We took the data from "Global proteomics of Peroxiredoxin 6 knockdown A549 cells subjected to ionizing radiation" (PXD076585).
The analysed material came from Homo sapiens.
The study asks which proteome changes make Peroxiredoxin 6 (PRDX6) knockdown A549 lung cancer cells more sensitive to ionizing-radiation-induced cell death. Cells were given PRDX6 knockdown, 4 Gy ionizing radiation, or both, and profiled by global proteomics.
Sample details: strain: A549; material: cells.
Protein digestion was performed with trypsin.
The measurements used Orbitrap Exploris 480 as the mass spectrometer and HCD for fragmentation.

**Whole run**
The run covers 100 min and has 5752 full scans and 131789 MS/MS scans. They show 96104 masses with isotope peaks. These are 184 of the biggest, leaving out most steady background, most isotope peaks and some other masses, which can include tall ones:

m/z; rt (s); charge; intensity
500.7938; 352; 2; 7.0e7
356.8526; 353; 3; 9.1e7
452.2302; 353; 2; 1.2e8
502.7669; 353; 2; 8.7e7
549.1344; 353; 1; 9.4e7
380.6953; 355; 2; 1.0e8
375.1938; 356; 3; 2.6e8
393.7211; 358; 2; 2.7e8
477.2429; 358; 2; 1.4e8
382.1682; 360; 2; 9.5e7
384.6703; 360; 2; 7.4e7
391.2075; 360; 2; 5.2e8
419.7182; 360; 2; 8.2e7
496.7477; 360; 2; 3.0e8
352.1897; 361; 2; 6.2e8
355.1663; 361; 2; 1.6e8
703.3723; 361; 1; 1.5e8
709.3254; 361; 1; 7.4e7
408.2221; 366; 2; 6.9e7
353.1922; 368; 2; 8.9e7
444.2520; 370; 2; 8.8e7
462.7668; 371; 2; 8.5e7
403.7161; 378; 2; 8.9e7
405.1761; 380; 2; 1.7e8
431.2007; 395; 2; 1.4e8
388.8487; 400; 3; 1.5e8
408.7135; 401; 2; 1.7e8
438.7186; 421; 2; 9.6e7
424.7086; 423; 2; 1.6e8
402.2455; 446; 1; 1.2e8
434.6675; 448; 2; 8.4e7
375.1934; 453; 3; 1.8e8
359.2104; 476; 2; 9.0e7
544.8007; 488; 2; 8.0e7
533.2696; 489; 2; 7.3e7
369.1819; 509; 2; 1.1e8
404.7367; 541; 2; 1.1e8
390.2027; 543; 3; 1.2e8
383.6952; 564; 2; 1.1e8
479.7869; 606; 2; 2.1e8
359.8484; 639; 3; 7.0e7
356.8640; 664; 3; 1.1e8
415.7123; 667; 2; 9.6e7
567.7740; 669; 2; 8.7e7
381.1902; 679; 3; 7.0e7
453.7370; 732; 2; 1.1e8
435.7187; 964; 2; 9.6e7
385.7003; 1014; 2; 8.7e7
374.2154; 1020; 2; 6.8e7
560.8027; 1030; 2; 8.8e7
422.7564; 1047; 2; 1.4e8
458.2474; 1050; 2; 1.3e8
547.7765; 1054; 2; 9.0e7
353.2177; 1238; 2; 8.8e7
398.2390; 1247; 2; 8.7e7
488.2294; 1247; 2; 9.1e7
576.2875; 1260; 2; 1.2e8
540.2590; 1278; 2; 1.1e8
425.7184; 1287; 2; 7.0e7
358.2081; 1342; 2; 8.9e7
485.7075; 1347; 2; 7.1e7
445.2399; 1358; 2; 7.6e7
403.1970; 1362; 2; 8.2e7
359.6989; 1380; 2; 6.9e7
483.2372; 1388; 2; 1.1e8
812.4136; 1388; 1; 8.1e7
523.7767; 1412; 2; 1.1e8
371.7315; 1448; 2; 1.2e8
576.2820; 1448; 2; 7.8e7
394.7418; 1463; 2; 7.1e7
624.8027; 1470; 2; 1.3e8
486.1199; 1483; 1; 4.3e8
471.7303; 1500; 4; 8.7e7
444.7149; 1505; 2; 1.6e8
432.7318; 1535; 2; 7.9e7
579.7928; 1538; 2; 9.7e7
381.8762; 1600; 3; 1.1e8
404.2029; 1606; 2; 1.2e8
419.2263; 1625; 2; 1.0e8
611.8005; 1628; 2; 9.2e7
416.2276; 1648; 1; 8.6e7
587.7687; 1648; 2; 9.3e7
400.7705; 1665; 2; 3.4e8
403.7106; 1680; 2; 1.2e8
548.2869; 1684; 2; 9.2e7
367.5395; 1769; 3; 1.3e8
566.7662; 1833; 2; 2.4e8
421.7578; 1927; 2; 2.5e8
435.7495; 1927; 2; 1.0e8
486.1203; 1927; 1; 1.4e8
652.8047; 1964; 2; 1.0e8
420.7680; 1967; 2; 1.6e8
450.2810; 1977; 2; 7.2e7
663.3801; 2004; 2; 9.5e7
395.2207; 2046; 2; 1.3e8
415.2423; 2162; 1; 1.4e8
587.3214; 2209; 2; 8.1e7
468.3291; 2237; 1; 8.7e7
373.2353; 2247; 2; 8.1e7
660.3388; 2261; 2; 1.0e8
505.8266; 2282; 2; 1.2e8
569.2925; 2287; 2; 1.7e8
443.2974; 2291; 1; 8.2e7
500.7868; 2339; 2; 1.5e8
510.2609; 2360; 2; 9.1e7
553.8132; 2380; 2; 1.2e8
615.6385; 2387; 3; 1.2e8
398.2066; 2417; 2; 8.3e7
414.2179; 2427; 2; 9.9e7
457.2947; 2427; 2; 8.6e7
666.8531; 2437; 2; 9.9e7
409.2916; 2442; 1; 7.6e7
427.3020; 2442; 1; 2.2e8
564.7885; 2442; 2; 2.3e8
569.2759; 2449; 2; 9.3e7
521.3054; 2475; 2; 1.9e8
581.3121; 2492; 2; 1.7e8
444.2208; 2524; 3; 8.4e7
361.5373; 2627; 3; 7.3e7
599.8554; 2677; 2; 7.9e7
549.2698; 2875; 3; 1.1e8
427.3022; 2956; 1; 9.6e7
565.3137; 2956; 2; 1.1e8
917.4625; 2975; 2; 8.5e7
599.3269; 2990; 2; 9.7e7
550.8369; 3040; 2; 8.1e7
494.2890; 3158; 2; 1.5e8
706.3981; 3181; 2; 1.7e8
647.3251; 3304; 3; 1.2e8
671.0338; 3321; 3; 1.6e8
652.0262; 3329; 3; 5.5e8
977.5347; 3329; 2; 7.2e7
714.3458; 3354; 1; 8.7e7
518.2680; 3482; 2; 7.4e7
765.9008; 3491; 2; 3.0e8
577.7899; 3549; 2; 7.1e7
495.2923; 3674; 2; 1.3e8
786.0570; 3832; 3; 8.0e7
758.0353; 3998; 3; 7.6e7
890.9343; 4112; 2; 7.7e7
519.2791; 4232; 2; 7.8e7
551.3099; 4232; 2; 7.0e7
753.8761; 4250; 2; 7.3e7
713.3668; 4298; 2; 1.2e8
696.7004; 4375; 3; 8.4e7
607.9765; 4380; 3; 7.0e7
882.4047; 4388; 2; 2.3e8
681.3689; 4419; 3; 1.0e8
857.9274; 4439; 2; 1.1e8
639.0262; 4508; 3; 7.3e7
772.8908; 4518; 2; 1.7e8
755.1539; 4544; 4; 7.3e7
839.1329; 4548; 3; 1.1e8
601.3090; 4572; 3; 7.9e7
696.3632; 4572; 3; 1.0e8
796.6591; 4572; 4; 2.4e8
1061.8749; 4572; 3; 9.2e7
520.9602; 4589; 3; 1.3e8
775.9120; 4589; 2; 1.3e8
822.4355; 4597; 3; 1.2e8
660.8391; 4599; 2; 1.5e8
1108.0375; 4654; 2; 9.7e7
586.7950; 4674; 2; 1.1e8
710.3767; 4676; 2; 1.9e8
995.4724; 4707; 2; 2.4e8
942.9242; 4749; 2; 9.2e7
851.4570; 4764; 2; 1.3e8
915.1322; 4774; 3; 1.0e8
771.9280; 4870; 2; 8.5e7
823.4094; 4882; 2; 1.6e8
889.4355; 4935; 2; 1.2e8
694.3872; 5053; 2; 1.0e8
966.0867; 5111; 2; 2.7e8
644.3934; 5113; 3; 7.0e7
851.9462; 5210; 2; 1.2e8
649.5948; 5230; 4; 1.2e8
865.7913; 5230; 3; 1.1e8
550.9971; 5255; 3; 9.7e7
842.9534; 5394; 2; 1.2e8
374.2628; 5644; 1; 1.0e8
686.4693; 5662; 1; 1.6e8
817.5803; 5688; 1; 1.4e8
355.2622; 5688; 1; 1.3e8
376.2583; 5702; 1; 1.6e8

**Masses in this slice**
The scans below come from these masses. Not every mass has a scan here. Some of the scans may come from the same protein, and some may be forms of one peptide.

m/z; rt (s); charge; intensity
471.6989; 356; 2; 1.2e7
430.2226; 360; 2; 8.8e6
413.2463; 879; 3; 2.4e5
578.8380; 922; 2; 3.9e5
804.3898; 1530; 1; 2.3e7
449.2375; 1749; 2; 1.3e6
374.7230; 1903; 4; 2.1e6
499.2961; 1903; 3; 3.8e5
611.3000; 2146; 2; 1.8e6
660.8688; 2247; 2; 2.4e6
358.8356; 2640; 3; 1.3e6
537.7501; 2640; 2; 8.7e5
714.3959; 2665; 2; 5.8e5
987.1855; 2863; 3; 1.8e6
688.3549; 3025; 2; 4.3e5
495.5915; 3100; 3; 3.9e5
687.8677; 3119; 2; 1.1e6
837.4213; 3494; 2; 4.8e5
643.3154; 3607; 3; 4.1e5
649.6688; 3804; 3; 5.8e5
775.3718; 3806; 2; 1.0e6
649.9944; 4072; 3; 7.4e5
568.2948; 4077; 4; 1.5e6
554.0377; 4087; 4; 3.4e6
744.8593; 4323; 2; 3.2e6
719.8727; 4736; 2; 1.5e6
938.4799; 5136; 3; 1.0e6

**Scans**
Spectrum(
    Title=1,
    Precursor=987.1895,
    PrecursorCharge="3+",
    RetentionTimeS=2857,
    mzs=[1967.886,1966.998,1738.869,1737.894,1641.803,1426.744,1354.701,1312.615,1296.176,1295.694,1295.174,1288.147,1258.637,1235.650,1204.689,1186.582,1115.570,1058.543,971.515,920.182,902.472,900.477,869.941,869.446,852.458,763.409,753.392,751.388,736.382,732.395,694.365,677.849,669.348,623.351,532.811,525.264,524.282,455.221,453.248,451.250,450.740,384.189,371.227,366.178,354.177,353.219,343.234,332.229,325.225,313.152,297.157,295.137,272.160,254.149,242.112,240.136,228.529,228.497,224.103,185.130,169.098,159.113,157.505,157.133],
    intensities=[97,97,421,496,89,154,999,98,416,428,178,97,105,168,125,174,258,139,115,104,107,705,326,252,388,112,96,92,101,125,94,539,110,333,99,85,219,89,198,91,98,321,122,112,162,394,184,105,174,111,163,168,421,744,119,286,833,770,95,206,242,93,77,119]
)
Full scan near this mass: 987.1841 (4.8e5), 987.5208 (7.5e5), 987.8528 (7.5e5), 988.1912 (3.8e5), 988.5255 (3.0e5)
Best match: LASVPAGGAVAVSAAPGSAAPAAGSAPAAAEEK(cam)K
Posterior probability: 35%
Other possibilities: none
Fragment assignments: 1354.701 (y14), 254.149 (b3-H2O), 900.477 (y8), 677.849 (y14++), 1737.894 (y19), 272.160 (b3), 353.219 (b4-H2O), 869.941 (y19++ isotope), 384.189 (internal PGSAA), 240.136 (internal AAP), 1115.570 (y11), 869.446 (y19++), 169.098 (internal PA), 185.130 (b2), 453.248 (internal PAGGAV), 343.234 (a4), 1295.174 (y30++), 297.157 (internal AAPG), 354.177 (internal PAGGA), 1058.543 (y10), 732.395 (y6), 1204.689 (b15-H2O), 371.227 (b4), 157.133 (a2), 242.112 (internal PGS), 971.515 (y9), 313.152 (internal APGS), 669.348 (y14-NH3++), 332.229 (y2), 450.740 (y8++), 1966.998 (y22), 224.103 (internal PGS-H2O)

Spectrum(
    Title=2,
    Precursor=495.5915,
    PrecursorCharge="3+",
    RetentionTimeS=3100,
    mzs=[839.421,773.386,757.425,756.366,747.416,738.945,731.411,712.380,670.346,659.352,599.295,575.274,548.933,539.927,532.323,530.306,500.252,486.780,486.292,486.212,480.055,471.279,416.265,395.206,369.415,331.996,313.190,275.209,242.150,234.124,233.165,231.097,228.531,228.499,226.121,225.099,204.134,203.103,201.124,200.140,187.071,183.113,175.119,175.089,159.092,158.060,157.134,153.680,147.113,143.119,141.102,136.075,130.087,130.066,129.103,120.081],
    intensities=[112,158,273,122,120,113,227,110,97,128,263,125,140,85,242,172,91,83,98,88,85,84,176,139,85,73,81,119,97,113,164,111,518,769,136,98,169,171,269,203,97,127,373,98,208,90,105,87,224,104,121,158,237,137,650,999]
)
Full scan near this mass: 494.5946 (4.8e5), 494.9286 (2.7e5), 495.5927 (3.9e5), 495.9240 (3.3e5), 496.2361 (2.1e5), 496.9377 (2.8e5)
Best match: SHGLFGLNENQLR
Posterior probability: 99%
Other possibilities: none
Fragment assignments: 120.081 (imm(F)), 175.119 (y1), 599.295 (b6), 416.265 (y3), 530.306 (y4), 773.386 (y6), 395.206 (b4), 659.352 (y5), 756.366 (y6-NH3), 712.380 (b7), 225.099 (b2)

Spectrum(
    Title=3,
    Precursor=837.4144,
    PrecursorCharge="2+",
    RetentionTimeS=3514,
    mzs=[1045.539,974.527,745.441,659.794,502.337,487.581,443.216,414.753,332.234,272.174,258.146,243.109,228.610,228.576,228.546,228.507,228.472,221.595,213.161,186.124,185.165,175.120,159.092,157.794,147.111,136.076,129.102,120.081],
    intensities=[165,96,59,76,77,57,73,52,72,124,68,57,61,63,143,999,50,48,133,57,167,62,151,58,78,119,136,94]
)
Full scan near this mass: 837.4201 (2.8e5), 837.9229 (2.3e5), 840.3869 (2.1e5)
Best match: IVDDWANDGWGLK(cam)K
Posterior probability: 90%
Other possibilities: none
Fragment assignments: 185.165 (a2), 1045.539 (y9), 159.092 (imm(W)), 129.102 (y1-H2O), 213.161 (b2), 147.111 (y1), 502.337 (y4), 443.216 (b4), 332.234 (y2), 745.441 (y6)

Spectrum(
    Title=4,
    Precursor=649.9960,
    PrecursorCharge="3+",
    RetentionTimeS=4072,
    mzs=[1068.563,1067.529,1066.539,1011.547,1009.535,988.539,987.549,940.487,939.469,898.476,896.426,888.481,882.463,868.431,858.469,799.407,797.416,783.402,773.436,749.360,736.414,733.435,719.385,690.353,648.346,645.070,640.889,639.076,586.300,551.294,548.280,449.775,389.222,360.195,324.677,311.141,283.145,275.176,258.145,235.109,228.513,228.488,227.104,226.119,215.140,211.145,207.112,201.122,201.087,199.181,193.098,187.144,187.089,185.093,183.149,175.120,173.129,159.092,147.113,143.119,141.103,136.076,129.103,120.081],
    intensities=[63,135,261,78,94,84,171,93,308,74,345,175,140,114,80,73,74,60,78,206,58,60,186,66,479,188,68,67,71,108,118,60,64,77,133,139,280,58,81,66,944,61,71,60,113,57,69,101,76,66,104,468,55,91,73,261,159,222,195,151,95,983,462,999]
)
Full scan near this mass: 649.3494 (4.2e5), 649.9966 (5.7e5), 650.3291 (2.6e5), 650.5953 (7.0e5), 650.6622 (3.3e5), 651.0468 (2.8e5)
Best match: RYLN(deam)SGGFIGYAPYVNR
Posterior probability: 95%
Other possibilities: none
Fragment assignments: 120.081 (imm(F)), 136.076 (imm(Y)), 648.346 (y5), 896.426 (b8), 939.469 (y8), 175.120 (y1), 1066.539 (b10), 749.360 (b7), 719.385 (y6), 324.677 (y5++), 548.280 (b4), 868.431 (a8), 551.294 (y4), 360.195 (y6++), 207.112 (internal YA-CO), 235.109 (internal YA)

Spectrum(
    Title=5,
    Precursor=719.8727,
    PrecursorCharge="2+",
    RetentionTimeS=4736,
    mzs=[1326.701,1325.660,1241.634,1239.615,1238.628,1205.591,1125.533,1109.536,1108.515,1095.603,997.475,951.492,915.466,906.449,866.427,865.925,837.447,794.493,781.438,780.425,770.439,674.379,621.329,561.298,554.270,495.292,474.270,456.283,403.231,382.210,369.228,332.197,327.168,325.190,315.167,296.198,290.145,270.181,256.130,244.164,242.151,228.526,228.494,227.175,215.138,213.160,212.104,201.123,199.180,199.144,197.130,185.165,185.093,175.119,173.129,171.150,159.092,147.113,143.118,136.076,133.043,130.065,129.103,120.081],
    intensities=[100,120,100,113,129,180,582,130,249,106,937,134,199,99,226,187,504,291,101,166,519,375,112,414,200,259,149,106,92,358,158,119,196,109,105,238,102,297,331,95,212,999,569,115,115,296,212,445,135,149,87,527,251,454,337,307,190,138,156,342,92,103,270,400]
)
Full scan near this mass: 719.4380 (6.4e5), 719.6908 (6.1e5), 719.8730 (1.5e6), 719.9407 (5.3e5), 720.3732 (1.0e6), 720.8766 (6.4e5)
Best match: LSIQC(cam)YLSALDR
Posterior probability: 99%
Other possibilities: none
Fragment assignments: 997.475 (y8), 1125.533 (y9), 837.447 (y7), 175.119 (y1), 201.123 (b2), 561.298 (y5), 674.379 (y6), 136.076 (imm(Y)), 173.129 (a2), 1108.515 (y9-NH3), 296.198 (b3-H2O), 554.270 (y9-H2O++), 474.270 (y4), 1238.628 (y10), 1325.660 (y11), 290.145 (y2), 403.231 (y3), 133.043 (imm(C(cam)))

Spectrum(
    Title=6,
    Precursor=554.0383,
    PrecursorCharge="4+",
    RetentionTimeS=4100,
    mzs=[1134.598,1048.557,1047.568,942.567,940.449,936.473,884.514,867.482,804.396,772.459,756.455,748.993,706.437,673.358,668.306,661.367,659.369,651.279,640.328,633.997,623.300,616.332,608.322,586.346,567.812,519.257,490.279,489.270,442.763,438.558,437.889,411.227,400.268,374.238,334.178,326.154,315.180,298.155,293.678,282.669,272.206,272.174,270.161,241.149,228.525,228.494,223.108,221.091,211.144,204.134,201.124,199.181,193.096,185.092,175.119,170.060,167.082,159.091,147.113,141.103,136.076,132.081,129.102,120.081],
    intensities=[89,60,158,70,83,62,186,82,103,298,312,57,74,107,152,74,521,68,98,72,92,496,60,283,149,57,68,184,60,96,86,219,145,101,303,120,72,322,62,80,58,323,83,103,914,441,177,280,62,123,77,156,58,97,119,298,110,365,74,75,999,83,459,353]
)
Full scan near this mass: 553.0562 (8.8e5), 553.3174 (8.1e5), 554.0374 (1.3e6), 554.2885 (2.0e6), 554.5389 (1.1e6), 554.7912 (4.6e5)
Best match: WKPPMIDNPSYQGIWKPR
Posterior probability: 99%
Other possibilities: none
Fragment assignments: 136.076 (imm(Y)), 616.332 (y10++), 159.091 (imm(W)), 272.174 (y2), 298.155 (b2-NH3), 756.455 (y6), 586.346 (y4), 411.227 (y10+++), 884.514 (y7), 1047.568 (y8), 668.306 (internal PPMIDN), 567.812 (y9++), 400.268 (y3), 326.154 (internal PPM), 175.119 (y1), 167.082 (internal PS-H2O), 673.358 (y11++), 640.328 (b5), 185.092 (internal PS), 623.300 (b5-NH3), 1134.598 (y9), 867.482 (y7-NH3), 315.180 (b2), 293.678 (y4++), 442.763 (y7++)

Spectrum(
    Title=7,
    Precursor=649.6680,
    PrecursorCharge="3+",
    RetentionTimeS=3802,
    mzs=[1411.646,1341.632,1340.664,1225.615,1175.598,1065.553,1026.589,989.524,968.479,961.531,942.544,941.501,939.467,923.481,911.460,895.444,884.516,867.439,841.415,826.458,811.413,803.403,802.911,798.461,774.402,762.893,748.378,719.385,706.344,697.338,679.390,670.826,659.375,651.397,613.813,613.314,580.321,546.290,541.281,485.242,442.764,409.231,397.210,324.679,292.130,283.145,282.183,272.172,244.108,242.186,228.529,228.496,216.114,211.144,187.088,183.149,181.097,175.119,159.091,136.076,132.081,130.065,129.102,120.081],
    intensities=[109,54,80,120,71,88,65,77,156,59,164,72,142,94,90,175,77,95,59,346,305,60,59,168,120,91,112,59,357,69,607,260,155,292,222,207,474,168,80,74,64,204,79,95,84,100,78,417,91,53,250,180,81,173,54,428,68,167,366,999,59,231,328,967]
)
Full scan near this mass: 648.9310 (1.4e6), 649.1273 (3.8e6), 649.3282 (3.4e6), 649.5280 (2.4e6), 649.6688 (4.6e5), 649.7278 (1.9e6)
Compared with scan 4, the neutral mass is about 0.98 Da lighter. Shared peaks include scan 4's y1, y5++, y6 and y8. Shifted by that mass: scan 4's b7 to 748.378, b8 to 895.444, b10 to 1065.553.
Best match: RYLNSGGFIGYAPYVNR
Posterior probability: 90%
Other possibilities: none
Fragment assignments: 136.076 (imm(Y)), 120.081 (imm(F)), 895.444 (b8), 175.119 (y1), 939.467 (y8), 748.378 (b7), 324.679 (y5++), 1065.553 (b10), 292.130 (internal GYA), 719.385 (y6)

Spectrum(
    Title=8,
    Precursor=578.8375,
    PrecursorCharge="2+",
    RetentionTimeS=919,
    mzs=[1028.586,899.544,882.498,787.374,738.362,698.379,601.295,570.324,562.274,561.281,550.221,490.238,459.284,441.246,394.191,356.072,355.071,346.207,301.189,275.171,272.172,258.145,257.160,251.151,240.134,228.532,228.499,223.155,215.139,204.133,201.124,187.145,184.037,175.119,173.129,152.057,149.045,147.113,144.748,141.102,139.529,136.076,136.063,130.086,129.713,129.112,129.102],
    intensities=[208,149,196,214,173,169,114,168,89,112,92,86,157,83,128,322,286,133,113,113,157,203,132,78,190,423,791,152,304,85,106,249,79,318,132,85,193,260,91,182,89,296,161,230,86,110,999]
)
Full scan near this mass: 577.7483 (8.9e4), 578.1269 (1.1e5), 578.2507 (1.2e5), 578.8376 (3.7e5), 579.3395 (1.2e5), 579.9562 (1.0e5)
Best match: KEQALQLAQK
Posterior probability: 99%
Other possibilities: none
Fragment assignments: 129.102 (y1-H2O), 147.113 (y1), 130.086 (y1-NH3), 1028.586 (y9), 258.145 (b2), 882.498 (b8), 240.134 (b2-H2O), 698.379 (b6), 570.324 (b5), 459.284 (y4), 899.544 (y8), 346.207 (y3), 257.160 (y2-H2O), 275.171 (y2), 441.246 (internal QALQ)

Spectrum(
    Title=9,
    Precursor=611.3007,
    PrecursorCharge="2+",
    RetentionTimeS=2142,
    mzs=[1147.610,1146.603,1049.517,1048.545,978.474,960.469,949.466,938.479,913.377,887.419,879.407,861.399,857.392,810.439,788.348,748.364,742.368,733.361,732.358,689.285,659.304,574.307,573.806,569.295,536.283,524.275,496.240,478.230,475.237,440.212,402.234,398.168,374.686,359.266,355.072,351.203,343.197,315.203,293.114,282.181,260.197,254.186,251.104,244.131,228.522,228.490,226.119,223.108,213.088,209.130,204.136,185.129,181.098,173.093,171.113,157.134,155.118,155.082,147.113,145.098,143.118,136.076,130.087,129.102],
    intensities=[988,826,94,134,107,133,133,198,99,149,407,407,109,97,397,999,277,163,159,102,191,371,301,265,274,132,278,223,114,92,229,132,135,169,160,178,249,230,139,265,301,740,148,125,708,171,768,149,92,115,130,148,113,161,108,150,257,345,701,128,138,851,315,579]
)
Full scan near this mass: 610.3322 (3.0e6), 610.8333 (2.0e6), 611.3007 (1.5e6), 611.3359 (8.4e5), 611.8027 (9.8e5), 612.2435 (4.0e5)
Best match: unknown

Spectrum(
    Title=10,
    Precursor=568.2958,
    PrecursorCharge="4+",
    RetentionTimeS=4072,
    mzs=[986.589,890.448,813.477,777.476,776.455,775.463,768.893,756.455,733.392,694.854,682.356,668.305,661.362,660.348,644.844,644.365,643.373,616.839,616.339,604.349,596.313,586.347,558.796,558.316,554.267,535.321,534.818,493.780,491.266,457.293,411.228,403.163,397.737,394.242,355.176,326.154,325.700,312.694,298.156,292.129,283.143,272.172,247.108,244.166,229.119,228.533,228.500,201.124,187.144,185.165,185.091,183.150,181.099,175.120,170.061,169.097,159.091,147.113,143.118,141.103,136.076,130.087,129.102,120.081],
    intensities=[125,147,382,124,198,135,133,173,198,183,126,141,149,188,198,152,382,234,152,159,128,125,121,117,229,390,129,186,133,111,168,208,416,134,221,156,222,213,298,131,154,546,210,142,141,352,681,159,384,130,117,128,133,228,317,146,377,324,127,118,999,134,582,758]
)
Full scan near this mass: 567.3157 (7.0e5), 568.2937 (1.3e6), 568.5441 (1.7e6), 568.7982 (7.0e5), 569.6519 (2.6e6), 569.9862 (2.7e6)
Best match: WKPPMIDNPSYQGIWK(cam)PR
Posterior probability: 40%
Other possibilities: none
Fragment assignments: 136.076 (imm(Y)), 272.172 (y2), 643.373 (y4), 813.477 (y6), 159.091 (imm(W)), 298.156 (b2-NH3), 554.267 (internal PPMID), 175.120 (y1), 644.844 (y10++), 756.455 (y5), 326.154 (internal PPM), 668.305 (internal PPMIDN), 596.313 (y9++), 457.293 (y3)

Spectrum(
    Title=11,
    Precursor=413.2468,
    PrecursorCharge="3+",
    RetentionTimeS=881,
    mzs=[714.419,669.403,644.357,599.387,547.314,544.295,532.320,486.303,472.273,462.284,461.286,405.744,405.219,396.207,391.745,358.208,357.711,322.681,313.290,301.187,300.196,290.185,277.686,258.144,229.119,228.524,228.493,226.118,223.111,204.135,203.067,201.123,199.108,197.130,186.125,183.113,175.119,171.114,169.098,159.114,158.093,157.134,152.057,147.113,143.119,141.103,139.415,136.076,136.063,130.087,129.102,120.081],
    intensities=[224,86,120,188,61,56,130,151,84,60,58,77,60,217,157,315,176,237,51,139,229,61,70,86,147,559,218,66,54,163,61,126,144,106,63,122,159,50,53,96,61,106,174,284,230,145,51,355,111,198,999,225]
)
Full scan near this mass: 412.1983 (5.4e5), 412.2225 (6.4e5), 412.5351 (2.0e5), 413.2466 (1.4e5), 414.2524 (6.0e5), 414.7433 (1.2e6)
Best match: KGPQIDIK(cam)GPK
Posterior probability: 35%
Other possibilities: KGPQIDIKGPK(cam) - 20%
Fragment assignments, taking the likeliest candidate: 129.102 (y1-H2O), 147.113 (y1), 300.196 (y5++), 714.419 (y6), 130.087 (y1-NH3), 599.387 (y5), 357.711 (y6++), 486.303 (y4), 301.187 (y3), 405.744 (y7-NH3++), 186.125 (b2), 169.098 (b2-NH3)

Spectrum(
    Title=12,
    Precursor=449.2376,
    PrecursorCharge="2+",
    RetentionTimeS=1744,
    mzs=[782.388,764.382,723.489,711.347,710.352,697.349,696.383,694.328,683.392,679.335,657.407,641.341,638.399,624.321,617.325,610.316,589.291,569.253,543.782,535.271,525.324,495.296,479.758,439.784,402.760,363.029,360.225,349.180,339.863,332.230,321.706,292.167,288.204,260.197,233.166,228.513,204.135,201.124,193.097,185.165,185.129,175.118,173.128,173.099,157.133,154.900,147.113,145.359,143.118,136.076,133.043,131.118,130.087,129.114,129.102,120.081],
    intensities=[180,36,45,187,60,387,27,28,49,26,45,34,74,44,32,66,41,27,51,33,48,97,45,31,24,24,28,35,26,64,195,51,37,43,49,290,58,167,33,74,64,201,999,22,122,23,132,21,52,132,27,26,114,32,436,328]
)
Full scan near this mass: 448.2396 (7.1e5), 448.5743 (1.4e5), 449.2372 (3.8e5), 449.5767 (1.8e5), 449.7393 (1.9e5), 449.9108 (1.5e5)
Best match: SLSDYKGK
Posterior probability: 99%
Other possibilities: none
Fragment assignments: 173.128 (a2), 129.102 (y1-H2O), 697.349 (y6), 201.124 (b2), 147.113 (y1), 136.076 (imm(Y)), 130.087 (y1-NH3), 495.296 (y4), 610.316 (y5), 332.230 (y3), 204.135 (y2), 292.167 (internal YK), 349.180 (y6++), 679.335 (y6-H2O)

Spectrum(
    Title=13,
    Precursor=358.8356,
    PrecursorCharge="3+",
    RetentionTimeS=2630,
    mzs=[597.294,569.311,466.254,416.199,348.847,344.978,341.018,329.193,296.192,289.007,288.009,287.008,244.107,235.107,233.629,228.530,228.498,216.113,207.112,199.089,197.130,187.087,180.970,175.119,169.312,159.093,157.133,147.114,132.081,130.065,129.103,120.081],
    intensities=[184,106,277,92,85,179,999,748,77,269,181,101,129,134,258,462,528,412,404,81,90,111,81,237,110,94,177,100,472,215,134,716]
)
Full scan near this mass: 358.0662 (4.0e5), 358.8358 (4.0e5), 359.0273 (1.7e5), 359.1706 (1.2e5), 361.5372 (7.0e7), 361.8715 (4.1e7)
Best match: GWSFMHPGR
Posterior probability: 99%
Other possibilities: none
Fragment assignments: 329.193 (y3), 120.081 (imm(F)), 216.113 (a2), 466.254 (y4), 233.629 (y4++), 175.119 (y1), 597.294 (y5), 244.107 (b2), 159.093 (imm(W)), 416.199 (y7++)

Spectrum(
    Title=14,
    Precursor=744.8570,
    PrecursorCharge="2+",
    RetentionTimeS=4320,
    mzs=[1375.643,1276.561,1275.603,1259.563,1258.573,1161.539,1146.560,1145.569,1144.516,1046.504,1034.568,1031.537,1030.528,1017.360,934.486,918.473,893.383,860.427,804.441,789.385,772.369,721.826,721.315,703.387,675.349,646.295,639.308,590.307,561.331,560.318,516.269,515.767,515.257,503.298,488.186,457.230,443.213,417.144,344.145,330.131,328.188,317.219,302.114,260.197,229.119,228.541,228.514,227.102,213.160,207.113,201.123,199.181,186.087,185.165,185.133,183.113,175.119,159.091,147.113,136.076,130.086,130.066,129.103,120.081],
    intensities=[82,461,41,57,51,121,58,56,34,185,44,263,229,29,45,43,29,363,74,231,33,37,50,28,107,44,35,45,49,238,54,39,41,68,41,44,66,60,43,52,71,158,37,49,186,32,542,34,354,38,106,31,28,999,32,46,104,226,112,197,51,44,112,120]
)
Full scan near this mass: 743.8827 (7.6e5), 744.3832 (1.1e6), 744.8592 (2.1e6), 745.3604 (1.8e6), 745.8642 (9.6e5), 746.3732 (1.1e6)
Compared with scan 3, this peptide measures about 185.11 Da lighter. Recurring here: scan 3's b2, b4 and y1. Shifted by that mass: that scan's y4 to 317.219 (y3 here), y6 to 560.318 (y5 here), y9 to 860.427 (y8 here).
Best match: IVDDWANDGWGLK
Posterior probability: 99%
Other possibilities: none
Fragment assignments: 185.165 (a2), 1276.561 (y11), 860.427 (y8), 213.160 (b2), 560.318 (y5), 789.385 (y7), 159.091 (imm(W)), 1046.504 (y9), 317.219 (y3), 1161.539 (y10), 129.103 (y1-H2O), 147.113 (y1), 675.349 (y6), 1375.643 (y12), 328.188 (b3), 503.298 (y4), 443.213 (b4), 417.144 (internal DDW), 330.131 (internal VDD), 130.086 (y1-NH3), 260.197 (y2), 302.114 (internal DW), 1144.516 (y10-NH3), 772.369 (y7-NH3), 186.087 (internal AN)
Probable second peptide in the scan: LDIDPETITWQR [z=2] - 175.119 (y1), 229.119 (b2), 457.230 (b4), 590.307 (y4), 703.387 (y5), 804.441 (y6), 1030.528 (y8)

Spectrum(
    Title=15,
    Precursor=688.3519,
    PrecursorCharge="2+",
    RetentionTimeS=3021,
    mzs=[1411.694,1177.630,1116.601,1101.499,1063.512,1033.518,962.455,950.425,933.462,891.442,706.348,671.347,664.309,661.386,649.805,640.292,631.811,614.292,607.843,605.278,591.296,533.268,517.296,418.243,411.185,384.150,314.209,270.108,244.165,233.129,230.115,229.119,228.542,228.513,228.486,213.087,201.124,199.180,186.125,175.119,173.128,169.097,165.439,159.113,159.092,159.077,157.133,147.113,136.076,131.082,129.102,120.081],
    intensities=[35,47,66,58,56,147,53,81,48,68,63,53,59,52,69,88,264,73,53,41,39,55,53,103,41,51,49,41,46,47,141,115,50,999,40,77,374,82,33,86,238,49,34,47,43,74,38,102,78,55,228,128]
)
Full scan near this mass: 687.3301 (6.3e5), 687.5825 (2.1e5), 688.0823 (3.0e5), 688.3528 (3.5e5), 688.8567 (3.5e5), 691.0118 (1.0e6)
Best match: SAALAANLMN(deam)SGVR
Posterior probability: 98%
Other possibilities: none
Fragment assignments: 1033.518 (y10), 230.115 (b3), 418.243 (y4), 175.119 (y1), 159.077 (b2), 891.442 (y8), 664.309 (y6), 131.082 (a2), 533.268 (y5)

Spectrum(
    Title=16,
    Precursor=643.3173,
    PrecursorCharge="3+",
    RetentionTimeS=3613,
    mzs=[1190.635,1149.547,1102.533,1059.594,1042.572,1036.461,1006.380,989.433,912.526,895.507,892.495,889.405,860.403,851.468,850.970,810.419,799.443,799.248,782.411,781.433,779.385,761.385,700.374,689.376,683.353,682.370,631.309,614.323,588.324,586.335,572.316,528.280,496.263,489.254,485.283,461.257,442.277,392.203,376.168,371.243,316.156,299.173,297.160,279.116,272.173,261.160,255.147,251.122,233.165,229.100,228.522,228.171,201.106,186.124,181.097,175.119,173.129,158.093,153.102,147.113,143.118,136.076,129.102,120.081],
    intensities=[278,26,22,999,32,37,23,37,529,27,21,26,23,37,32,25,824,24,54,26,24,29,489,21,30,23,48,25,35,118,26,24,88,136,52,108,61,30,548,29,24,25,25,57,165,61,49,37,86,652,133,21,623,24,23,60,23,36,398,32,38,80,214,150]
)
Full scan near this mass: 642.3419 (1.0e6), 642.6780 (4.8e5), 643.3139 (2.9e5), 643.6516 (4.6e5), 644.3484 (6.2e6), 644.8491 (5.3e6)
Best match: RGAPNPWLFEEPEETR
Posterior probability: 90%
Other possibilities: none
Fragment assignments: 120.081 (imm(F)), 496.263 (b5), 175.119 (y1), 631.309 (y5), 1036.461 (y8), 158.093 (y1-NH3), 761.385 (b7-H2O), 889.405 (y7), 1149.547 (y9), 297.160 (b6++), 316.156 (y5++), 779.385 (b7), 892.495 (b8)

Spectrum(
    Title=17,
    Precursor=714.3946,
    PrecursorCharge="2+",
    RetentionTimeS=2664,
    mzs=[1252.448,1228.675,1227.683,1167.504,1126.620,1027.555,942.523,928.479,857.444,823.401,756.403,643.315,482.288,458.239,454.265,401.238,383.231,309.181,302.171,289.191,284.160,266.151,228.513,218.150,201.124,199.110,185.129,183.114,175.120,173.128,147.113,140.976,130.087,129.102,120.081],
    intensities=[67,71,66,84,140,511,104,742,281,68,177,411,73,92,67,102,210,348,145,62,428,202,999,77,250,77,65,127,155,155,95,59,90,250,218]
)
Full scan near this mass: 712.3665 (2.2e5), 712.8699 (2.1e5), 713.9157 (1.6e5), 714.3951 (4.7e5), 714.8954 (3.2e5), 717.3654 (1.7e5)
Best match: VTTVVATLGQGPER
Posterior probability: 99%
Other possibilities: none
Fragment assignments: 928.479 (y9), 1027.555 (y10), 284.160 (b3-H2O), 643.315 (y6), 857.444 (y8), 201.124 (b2), 383.231 (b4-H2O), 756.403 (y7), 173.128 (a2), 175.120 (y1), 302.171 (b3), 1126.620 (y11), 183.114 (b2-H2O), 401.238 (b4), 458.239 (y4), 482.288 (b5-H2O), 1227.683 (y12)

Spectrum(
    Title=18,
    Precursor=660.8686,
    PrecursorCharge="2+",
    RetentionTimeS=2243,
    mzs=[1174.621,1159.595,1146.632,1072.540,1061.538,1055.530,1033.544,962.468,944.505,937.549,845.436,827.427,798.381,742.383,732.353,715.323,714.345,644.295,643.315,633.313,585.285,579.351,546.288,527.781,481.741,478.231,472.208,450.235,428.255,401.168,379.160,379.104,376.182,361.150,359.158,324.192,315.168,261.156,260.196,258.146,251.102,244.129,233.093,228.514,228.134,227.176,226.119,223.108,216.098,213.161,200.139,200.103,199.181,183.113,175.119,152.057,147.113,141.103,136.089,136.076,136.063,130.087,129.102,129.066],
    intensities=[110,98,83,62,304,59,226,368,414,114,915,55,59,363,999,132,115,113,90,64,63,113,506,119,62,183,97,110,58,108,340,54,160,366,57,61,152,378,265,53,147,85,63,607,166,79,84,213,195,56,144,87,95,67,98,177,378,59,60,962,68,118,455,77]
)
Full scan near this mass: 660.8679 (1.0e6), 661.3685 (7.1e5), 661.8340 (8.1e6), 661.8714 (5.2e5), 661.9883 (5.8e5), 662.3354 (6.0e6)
Best match: RTIAQD(cam)YGVLK
Posterior probability: 30%
Other possibilities: (cam)-RTIAQDYGVLK - 15%
Fragment assignments, taking the likeliest candidate: 136.076 (imm(Y)), 129.102 (y1-H2O), 147.113 (y1), 962.468 (b8), 742.383 (b6), 1061.538 (b9), 260.196 (y2), 1033.544 (a9), 130.087 (y1-NH3), 579.351 (y5), 1174.621 (b10), 1146.632 (a10), 481.741 (b8++)

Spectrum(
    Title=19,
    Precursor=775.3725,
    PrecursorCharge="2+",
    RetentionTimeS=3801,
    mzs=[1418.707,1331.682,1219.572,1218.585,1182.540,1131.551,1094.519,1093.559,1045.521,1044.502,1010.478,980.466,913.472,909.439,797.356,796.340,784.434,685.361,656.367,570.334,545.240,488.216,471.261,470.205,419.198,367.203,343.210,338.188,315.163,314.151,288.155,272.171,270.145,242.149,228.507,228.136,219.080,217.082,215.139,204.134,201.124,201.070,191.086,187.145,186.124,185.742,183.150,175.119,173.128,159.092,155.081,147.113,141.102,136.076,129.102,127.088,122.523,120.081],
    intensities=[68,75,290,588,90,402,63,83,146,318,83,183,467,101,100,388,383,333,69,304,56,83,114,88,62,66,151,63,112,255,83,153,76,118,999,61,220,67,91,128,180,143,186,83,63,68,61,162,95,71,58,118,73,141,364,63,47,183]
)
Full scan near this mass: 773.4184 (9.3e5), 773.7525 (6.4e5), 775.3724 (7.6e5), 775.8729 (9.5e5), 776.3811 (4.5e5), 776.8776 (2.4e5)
Best match: MSLSSMEVDVQAPR
Posterior probability: 99%
Other possibilities: none
Fragment assignments: 1218.585 (y11), 913.472 (y8), 1131.551 (y10), 784.434 (y7), 685.361 (y6), 1044.502 (y9), 570.334 (y5), 314.151 (b3-H2O), 219.080 (b2), 191.086 (a2), 201.124 (internal SL), 175.119 (y1), 272.171 (y2), 343.210 (y3), 201.070 (b2-H2O), 471.261 (y4), 173.128 (internal SL-CO), 488.216 (b5-H2O), 288.155 (internal SLS), 270.145 (internal SLS-H2O), 1331.682 (y12), 1418.707 (y13), 419.198 (b4), 228.136 (internal VQ)

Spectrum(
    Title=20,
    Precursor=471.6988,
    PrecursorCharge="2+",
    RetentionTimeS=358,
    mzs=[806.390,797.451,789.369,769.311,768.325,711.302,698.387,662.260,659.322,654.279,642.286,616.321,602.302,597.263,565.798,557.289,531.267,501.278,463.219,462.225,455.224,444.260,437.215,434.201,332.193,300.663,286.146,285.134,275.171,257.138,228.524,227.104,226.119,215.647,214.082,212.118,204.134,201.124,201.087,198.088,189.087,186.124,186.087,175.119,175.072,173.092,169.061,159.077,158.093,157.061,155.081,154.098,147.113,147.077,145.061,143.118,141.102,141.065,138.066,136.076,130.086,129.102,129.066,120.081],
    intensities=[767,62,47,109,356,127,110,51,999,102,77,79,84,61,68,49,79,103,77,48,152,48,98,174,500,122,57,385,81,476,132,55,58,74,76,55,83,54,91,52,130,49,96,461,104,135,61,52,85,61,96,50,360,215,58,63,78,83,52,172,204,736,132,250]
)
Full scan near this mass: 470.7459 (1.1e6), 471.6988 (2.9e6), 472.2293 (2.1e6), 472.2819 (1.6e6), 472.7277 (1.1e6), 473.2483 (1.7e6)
Best match: SSGGGYSGDR
Posterior probability: 99%
Other possibilities: none
Fragment assignments: 175.119 (y1), 768.325 (y8), 147.077 (a2), 434.201 (y4), 136.076 (imm(Y)), 711.302 (y7), 175.072 (b2), 654.279 (y6), 158.093 (y1-NH3), 214.082 (b3-H2O), 597.263 (y5), 157.061 (b2-H2O)

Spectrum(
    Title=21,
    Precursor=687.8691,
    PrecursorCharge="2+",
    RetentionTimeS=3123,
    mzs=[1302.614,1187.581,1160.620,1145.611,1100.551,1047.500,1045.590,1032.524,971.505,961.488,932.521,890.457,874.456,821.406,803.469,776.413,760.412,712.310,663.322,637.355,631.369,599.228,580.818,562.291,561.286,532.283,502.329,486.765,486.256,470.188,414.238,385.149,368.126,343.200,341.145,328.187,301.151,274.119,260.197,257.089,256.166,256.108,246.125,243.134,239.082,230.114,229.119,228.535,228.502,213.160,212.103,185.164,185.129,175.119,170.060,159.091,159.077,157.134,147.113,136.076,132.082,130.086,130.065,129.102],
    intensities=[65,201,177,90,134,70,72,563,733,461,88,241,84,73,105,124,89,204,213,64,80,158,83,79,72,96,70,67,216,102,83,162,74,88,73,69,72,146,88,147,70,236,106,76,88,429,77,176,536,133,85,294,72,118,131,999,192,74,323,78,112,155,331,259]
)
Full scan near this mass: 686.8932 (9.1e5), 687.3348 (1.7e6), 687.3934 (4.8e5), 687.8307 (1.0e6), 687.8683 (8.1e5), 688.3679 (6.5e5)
Compared with scan 15, the neutral mass is about 0.97 Da lighter. Shared peaks include that scan's b2, b3 and y1. Moved by the same mass: that scan's y8 to 890.457.
Best match: SAALAANLMNSGVR
Posterior probability: 90%
Other possibilities: none
Fragment assignments: 1032.524 (y10), 961.488 (y9), 230.114 (b3), 890.457 (y8), 663.322 (y6), 159.077 (b2), 776.413 (y7), 175.119 (y1), 532.283 (y5), 1145.611 (y11), 343.200 (b4), 212.103 (b3-H2O), 414.238 (b5), 256.166 (internal AAL)
Probable second peptide in the scan: WSEPNEEELIK [z=2] - 147.113 (y1), 260.197 (y2), 274.119 (b2), 631.369 (y5), 760.412 (y6), 874.456 (y7), 971.505 (y8), 1100.551 (y9), 1187.581 (y10)

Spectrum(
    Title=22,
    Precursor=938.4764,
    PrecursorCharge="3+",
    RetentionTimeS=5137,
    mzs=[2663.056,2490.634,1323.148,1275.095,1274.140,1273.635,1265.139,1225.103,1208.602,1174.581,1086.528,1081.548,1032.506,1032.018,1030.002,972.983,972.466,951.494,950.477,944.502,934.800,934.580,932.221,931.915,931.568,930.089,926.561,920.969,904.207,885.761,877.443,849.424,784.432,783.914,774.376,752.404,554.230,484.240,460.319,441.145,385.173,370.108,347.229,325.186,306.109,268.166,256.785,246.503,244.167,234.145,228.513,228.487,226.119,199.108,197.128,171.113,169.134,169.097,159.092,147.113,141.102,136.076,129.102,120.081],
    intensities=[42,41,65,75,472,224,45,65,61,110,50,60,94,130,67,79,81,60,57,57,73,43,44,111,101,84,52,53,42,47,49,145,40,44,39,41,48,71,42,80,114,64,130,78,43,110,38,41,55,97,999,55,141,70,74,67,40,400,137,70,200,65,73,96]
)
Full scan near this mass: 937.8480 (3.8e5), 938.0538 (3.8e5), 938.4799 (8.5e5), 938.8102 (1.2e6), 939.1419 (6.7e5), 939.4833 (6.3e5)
Best match: APVPTGEVYFADSFDRGTLSGWILSK
Posterior probability: 90%
Other possibilities: none
Fragment assignments: 1274.140 (y23++ isotope), 169.097 (b2), 1273.635 (y23++), 141.102 (a2), 849.424 (y23+++), 159.092 (imm(W)), 347.229 (y3), 1032.018 (y18++), 385.173 (internal PTGE), 268.166 (b3), 1174.581 (y21++), 234.145 (y2), 120.081 (imm(F)), 129.102 (y1-H2O), 484.240 (internal PTGEV), 147.113 (y1), 1323.148 (y24++), 136.076 (imm(Y)), 1225.103 (y22++), 1081.548 (y19++), 950.477 (y17++), 1265.139 (y23-NH3++), 783.914 (y14++), 460.319 (y4)

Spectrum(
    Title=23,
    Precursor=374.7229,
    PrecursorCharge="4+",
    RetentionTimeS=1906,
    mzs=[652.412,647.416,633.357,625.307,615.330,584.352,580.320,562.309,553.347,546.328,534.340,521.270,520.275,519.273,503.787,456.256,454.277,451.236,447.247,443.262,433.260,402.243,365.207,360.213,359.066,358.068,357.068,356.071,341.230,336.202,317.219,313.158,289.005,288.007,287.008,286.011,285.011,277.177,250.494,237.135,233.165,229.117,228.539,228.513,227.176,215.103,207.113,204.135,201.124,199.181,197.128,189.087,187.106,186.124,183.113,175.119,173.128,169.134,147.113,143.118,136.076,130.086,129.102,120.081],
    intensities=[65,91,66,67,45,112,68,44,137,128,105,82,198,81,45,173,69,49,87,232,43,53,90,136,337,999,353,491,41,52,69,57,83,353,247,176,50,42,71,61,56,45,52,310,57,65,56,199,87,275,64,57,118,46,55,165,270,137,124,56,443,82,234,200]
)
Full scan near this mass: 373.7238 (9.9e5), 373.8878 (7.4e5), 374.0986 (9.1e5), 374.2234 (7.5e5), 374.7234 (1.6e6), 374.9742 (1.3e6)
Best match: RLADKYPVVHIGK
Posterior probability: 99%
Other possibilities: none
Fragment assignments: 136.076 (imm(Y)), 129.102 (y1-H2O), 204.135 (y2), 456.256 (b4), 553.347 (y5), 147.113 (y1), 187.106 (y2-NH3), 584.352 (b5), 365.207 (b6-H2O++), 130.086 (y1-NH3), 250.494 (y7+++), 454.277 (y4), 317.219 (y3), 652.412 (y6), 336.202 (internal VVH), 186.124 (y2-H2O), 277.177 (y5++), 341.230 (b3)

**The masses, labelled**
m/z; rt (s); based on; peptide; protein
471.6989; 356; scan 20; SSGGGYSGDR; TAF15
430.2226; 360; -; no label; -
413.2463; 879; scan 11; KGPQIDIK(cam)GPK (only a guess); AHNAK2, if the peptide is right
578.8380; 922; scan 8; KEQALQLAQK; SUCLA2
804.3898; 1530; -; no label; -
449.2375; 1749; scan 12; SLSDYKGK; PRDX1
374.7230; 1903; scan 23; RLADKYPVVHIGK; PLOD2
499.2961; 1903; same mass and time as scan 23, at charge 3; RLADKYPVVHIGK; PLOD2
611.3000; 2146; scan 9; no label; -
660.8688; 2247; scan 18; RTIAQD(cam)YGVLK (only a guess); PRDX1, if the peptide is right
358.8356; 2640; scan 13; GWSFMHPGR; PLOD2
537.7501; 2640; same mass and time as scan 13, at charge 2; GWSFMHPGR; PLOD2
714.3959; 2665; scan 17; VTTVVATLGQGPER; GSK3A
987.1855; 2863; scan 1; LASVPAGGAVAVSAAPGSAAPAAGSAPAAAEEK(cam)K (only a guess); RPLP2, if the peptide is right
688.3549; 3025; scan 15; SAALAANLMN(deam)SGVR; HPGD
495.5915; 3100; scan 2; SHGLFGLNENQLR; ZC3HAV1L
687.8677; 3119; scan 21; SAALAANLMNSGVR; HPGD
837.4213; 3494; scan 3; IVDDWANDGWGLK(cam)K; CANX
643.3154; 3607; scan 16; RGAPNPWLFEEPEETR; STX8
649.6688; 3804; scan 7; RYLNSGGFIGYAPYVNR; PLOD2
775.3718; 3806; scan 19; MSLSSMEVDVQAPR; AHNAK2
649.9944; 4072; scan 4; RYLN(deam)SGGFIGYAPYVNR; PLOD2
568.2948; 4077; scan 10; WKPPMIDNPSYQGIWK(cam)PR (only a guess); CANX, if the peptide is right
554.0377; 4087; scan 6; WKPPMIDNPSYQGIWKPR; CANX
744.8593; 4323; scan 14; IVDDWANDGWGLK; CANX
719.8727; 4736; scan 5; LSIQC(cam)YLSALDR; HMGCS1
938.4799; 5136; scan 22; APVPTGEVYFADSFDRGTLSGWILSK; CANX

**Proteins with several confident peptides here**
- Scans 3, 6, 14 and 22: 4 peptides of Calnexin (CANX, P27824). These scans cover residues 62-87, 383-400 and 446-459 of its 592 residues. Scan 10 may belong here too.
- Scans 4, 7, 13 and 23: 3 peptides of Procollagen-lysine,2-oxoglutarate 5-dioxygenase 2 (PLOD2, O00469). These scans cover residues 149-178 and 705-713 of its 737 residues.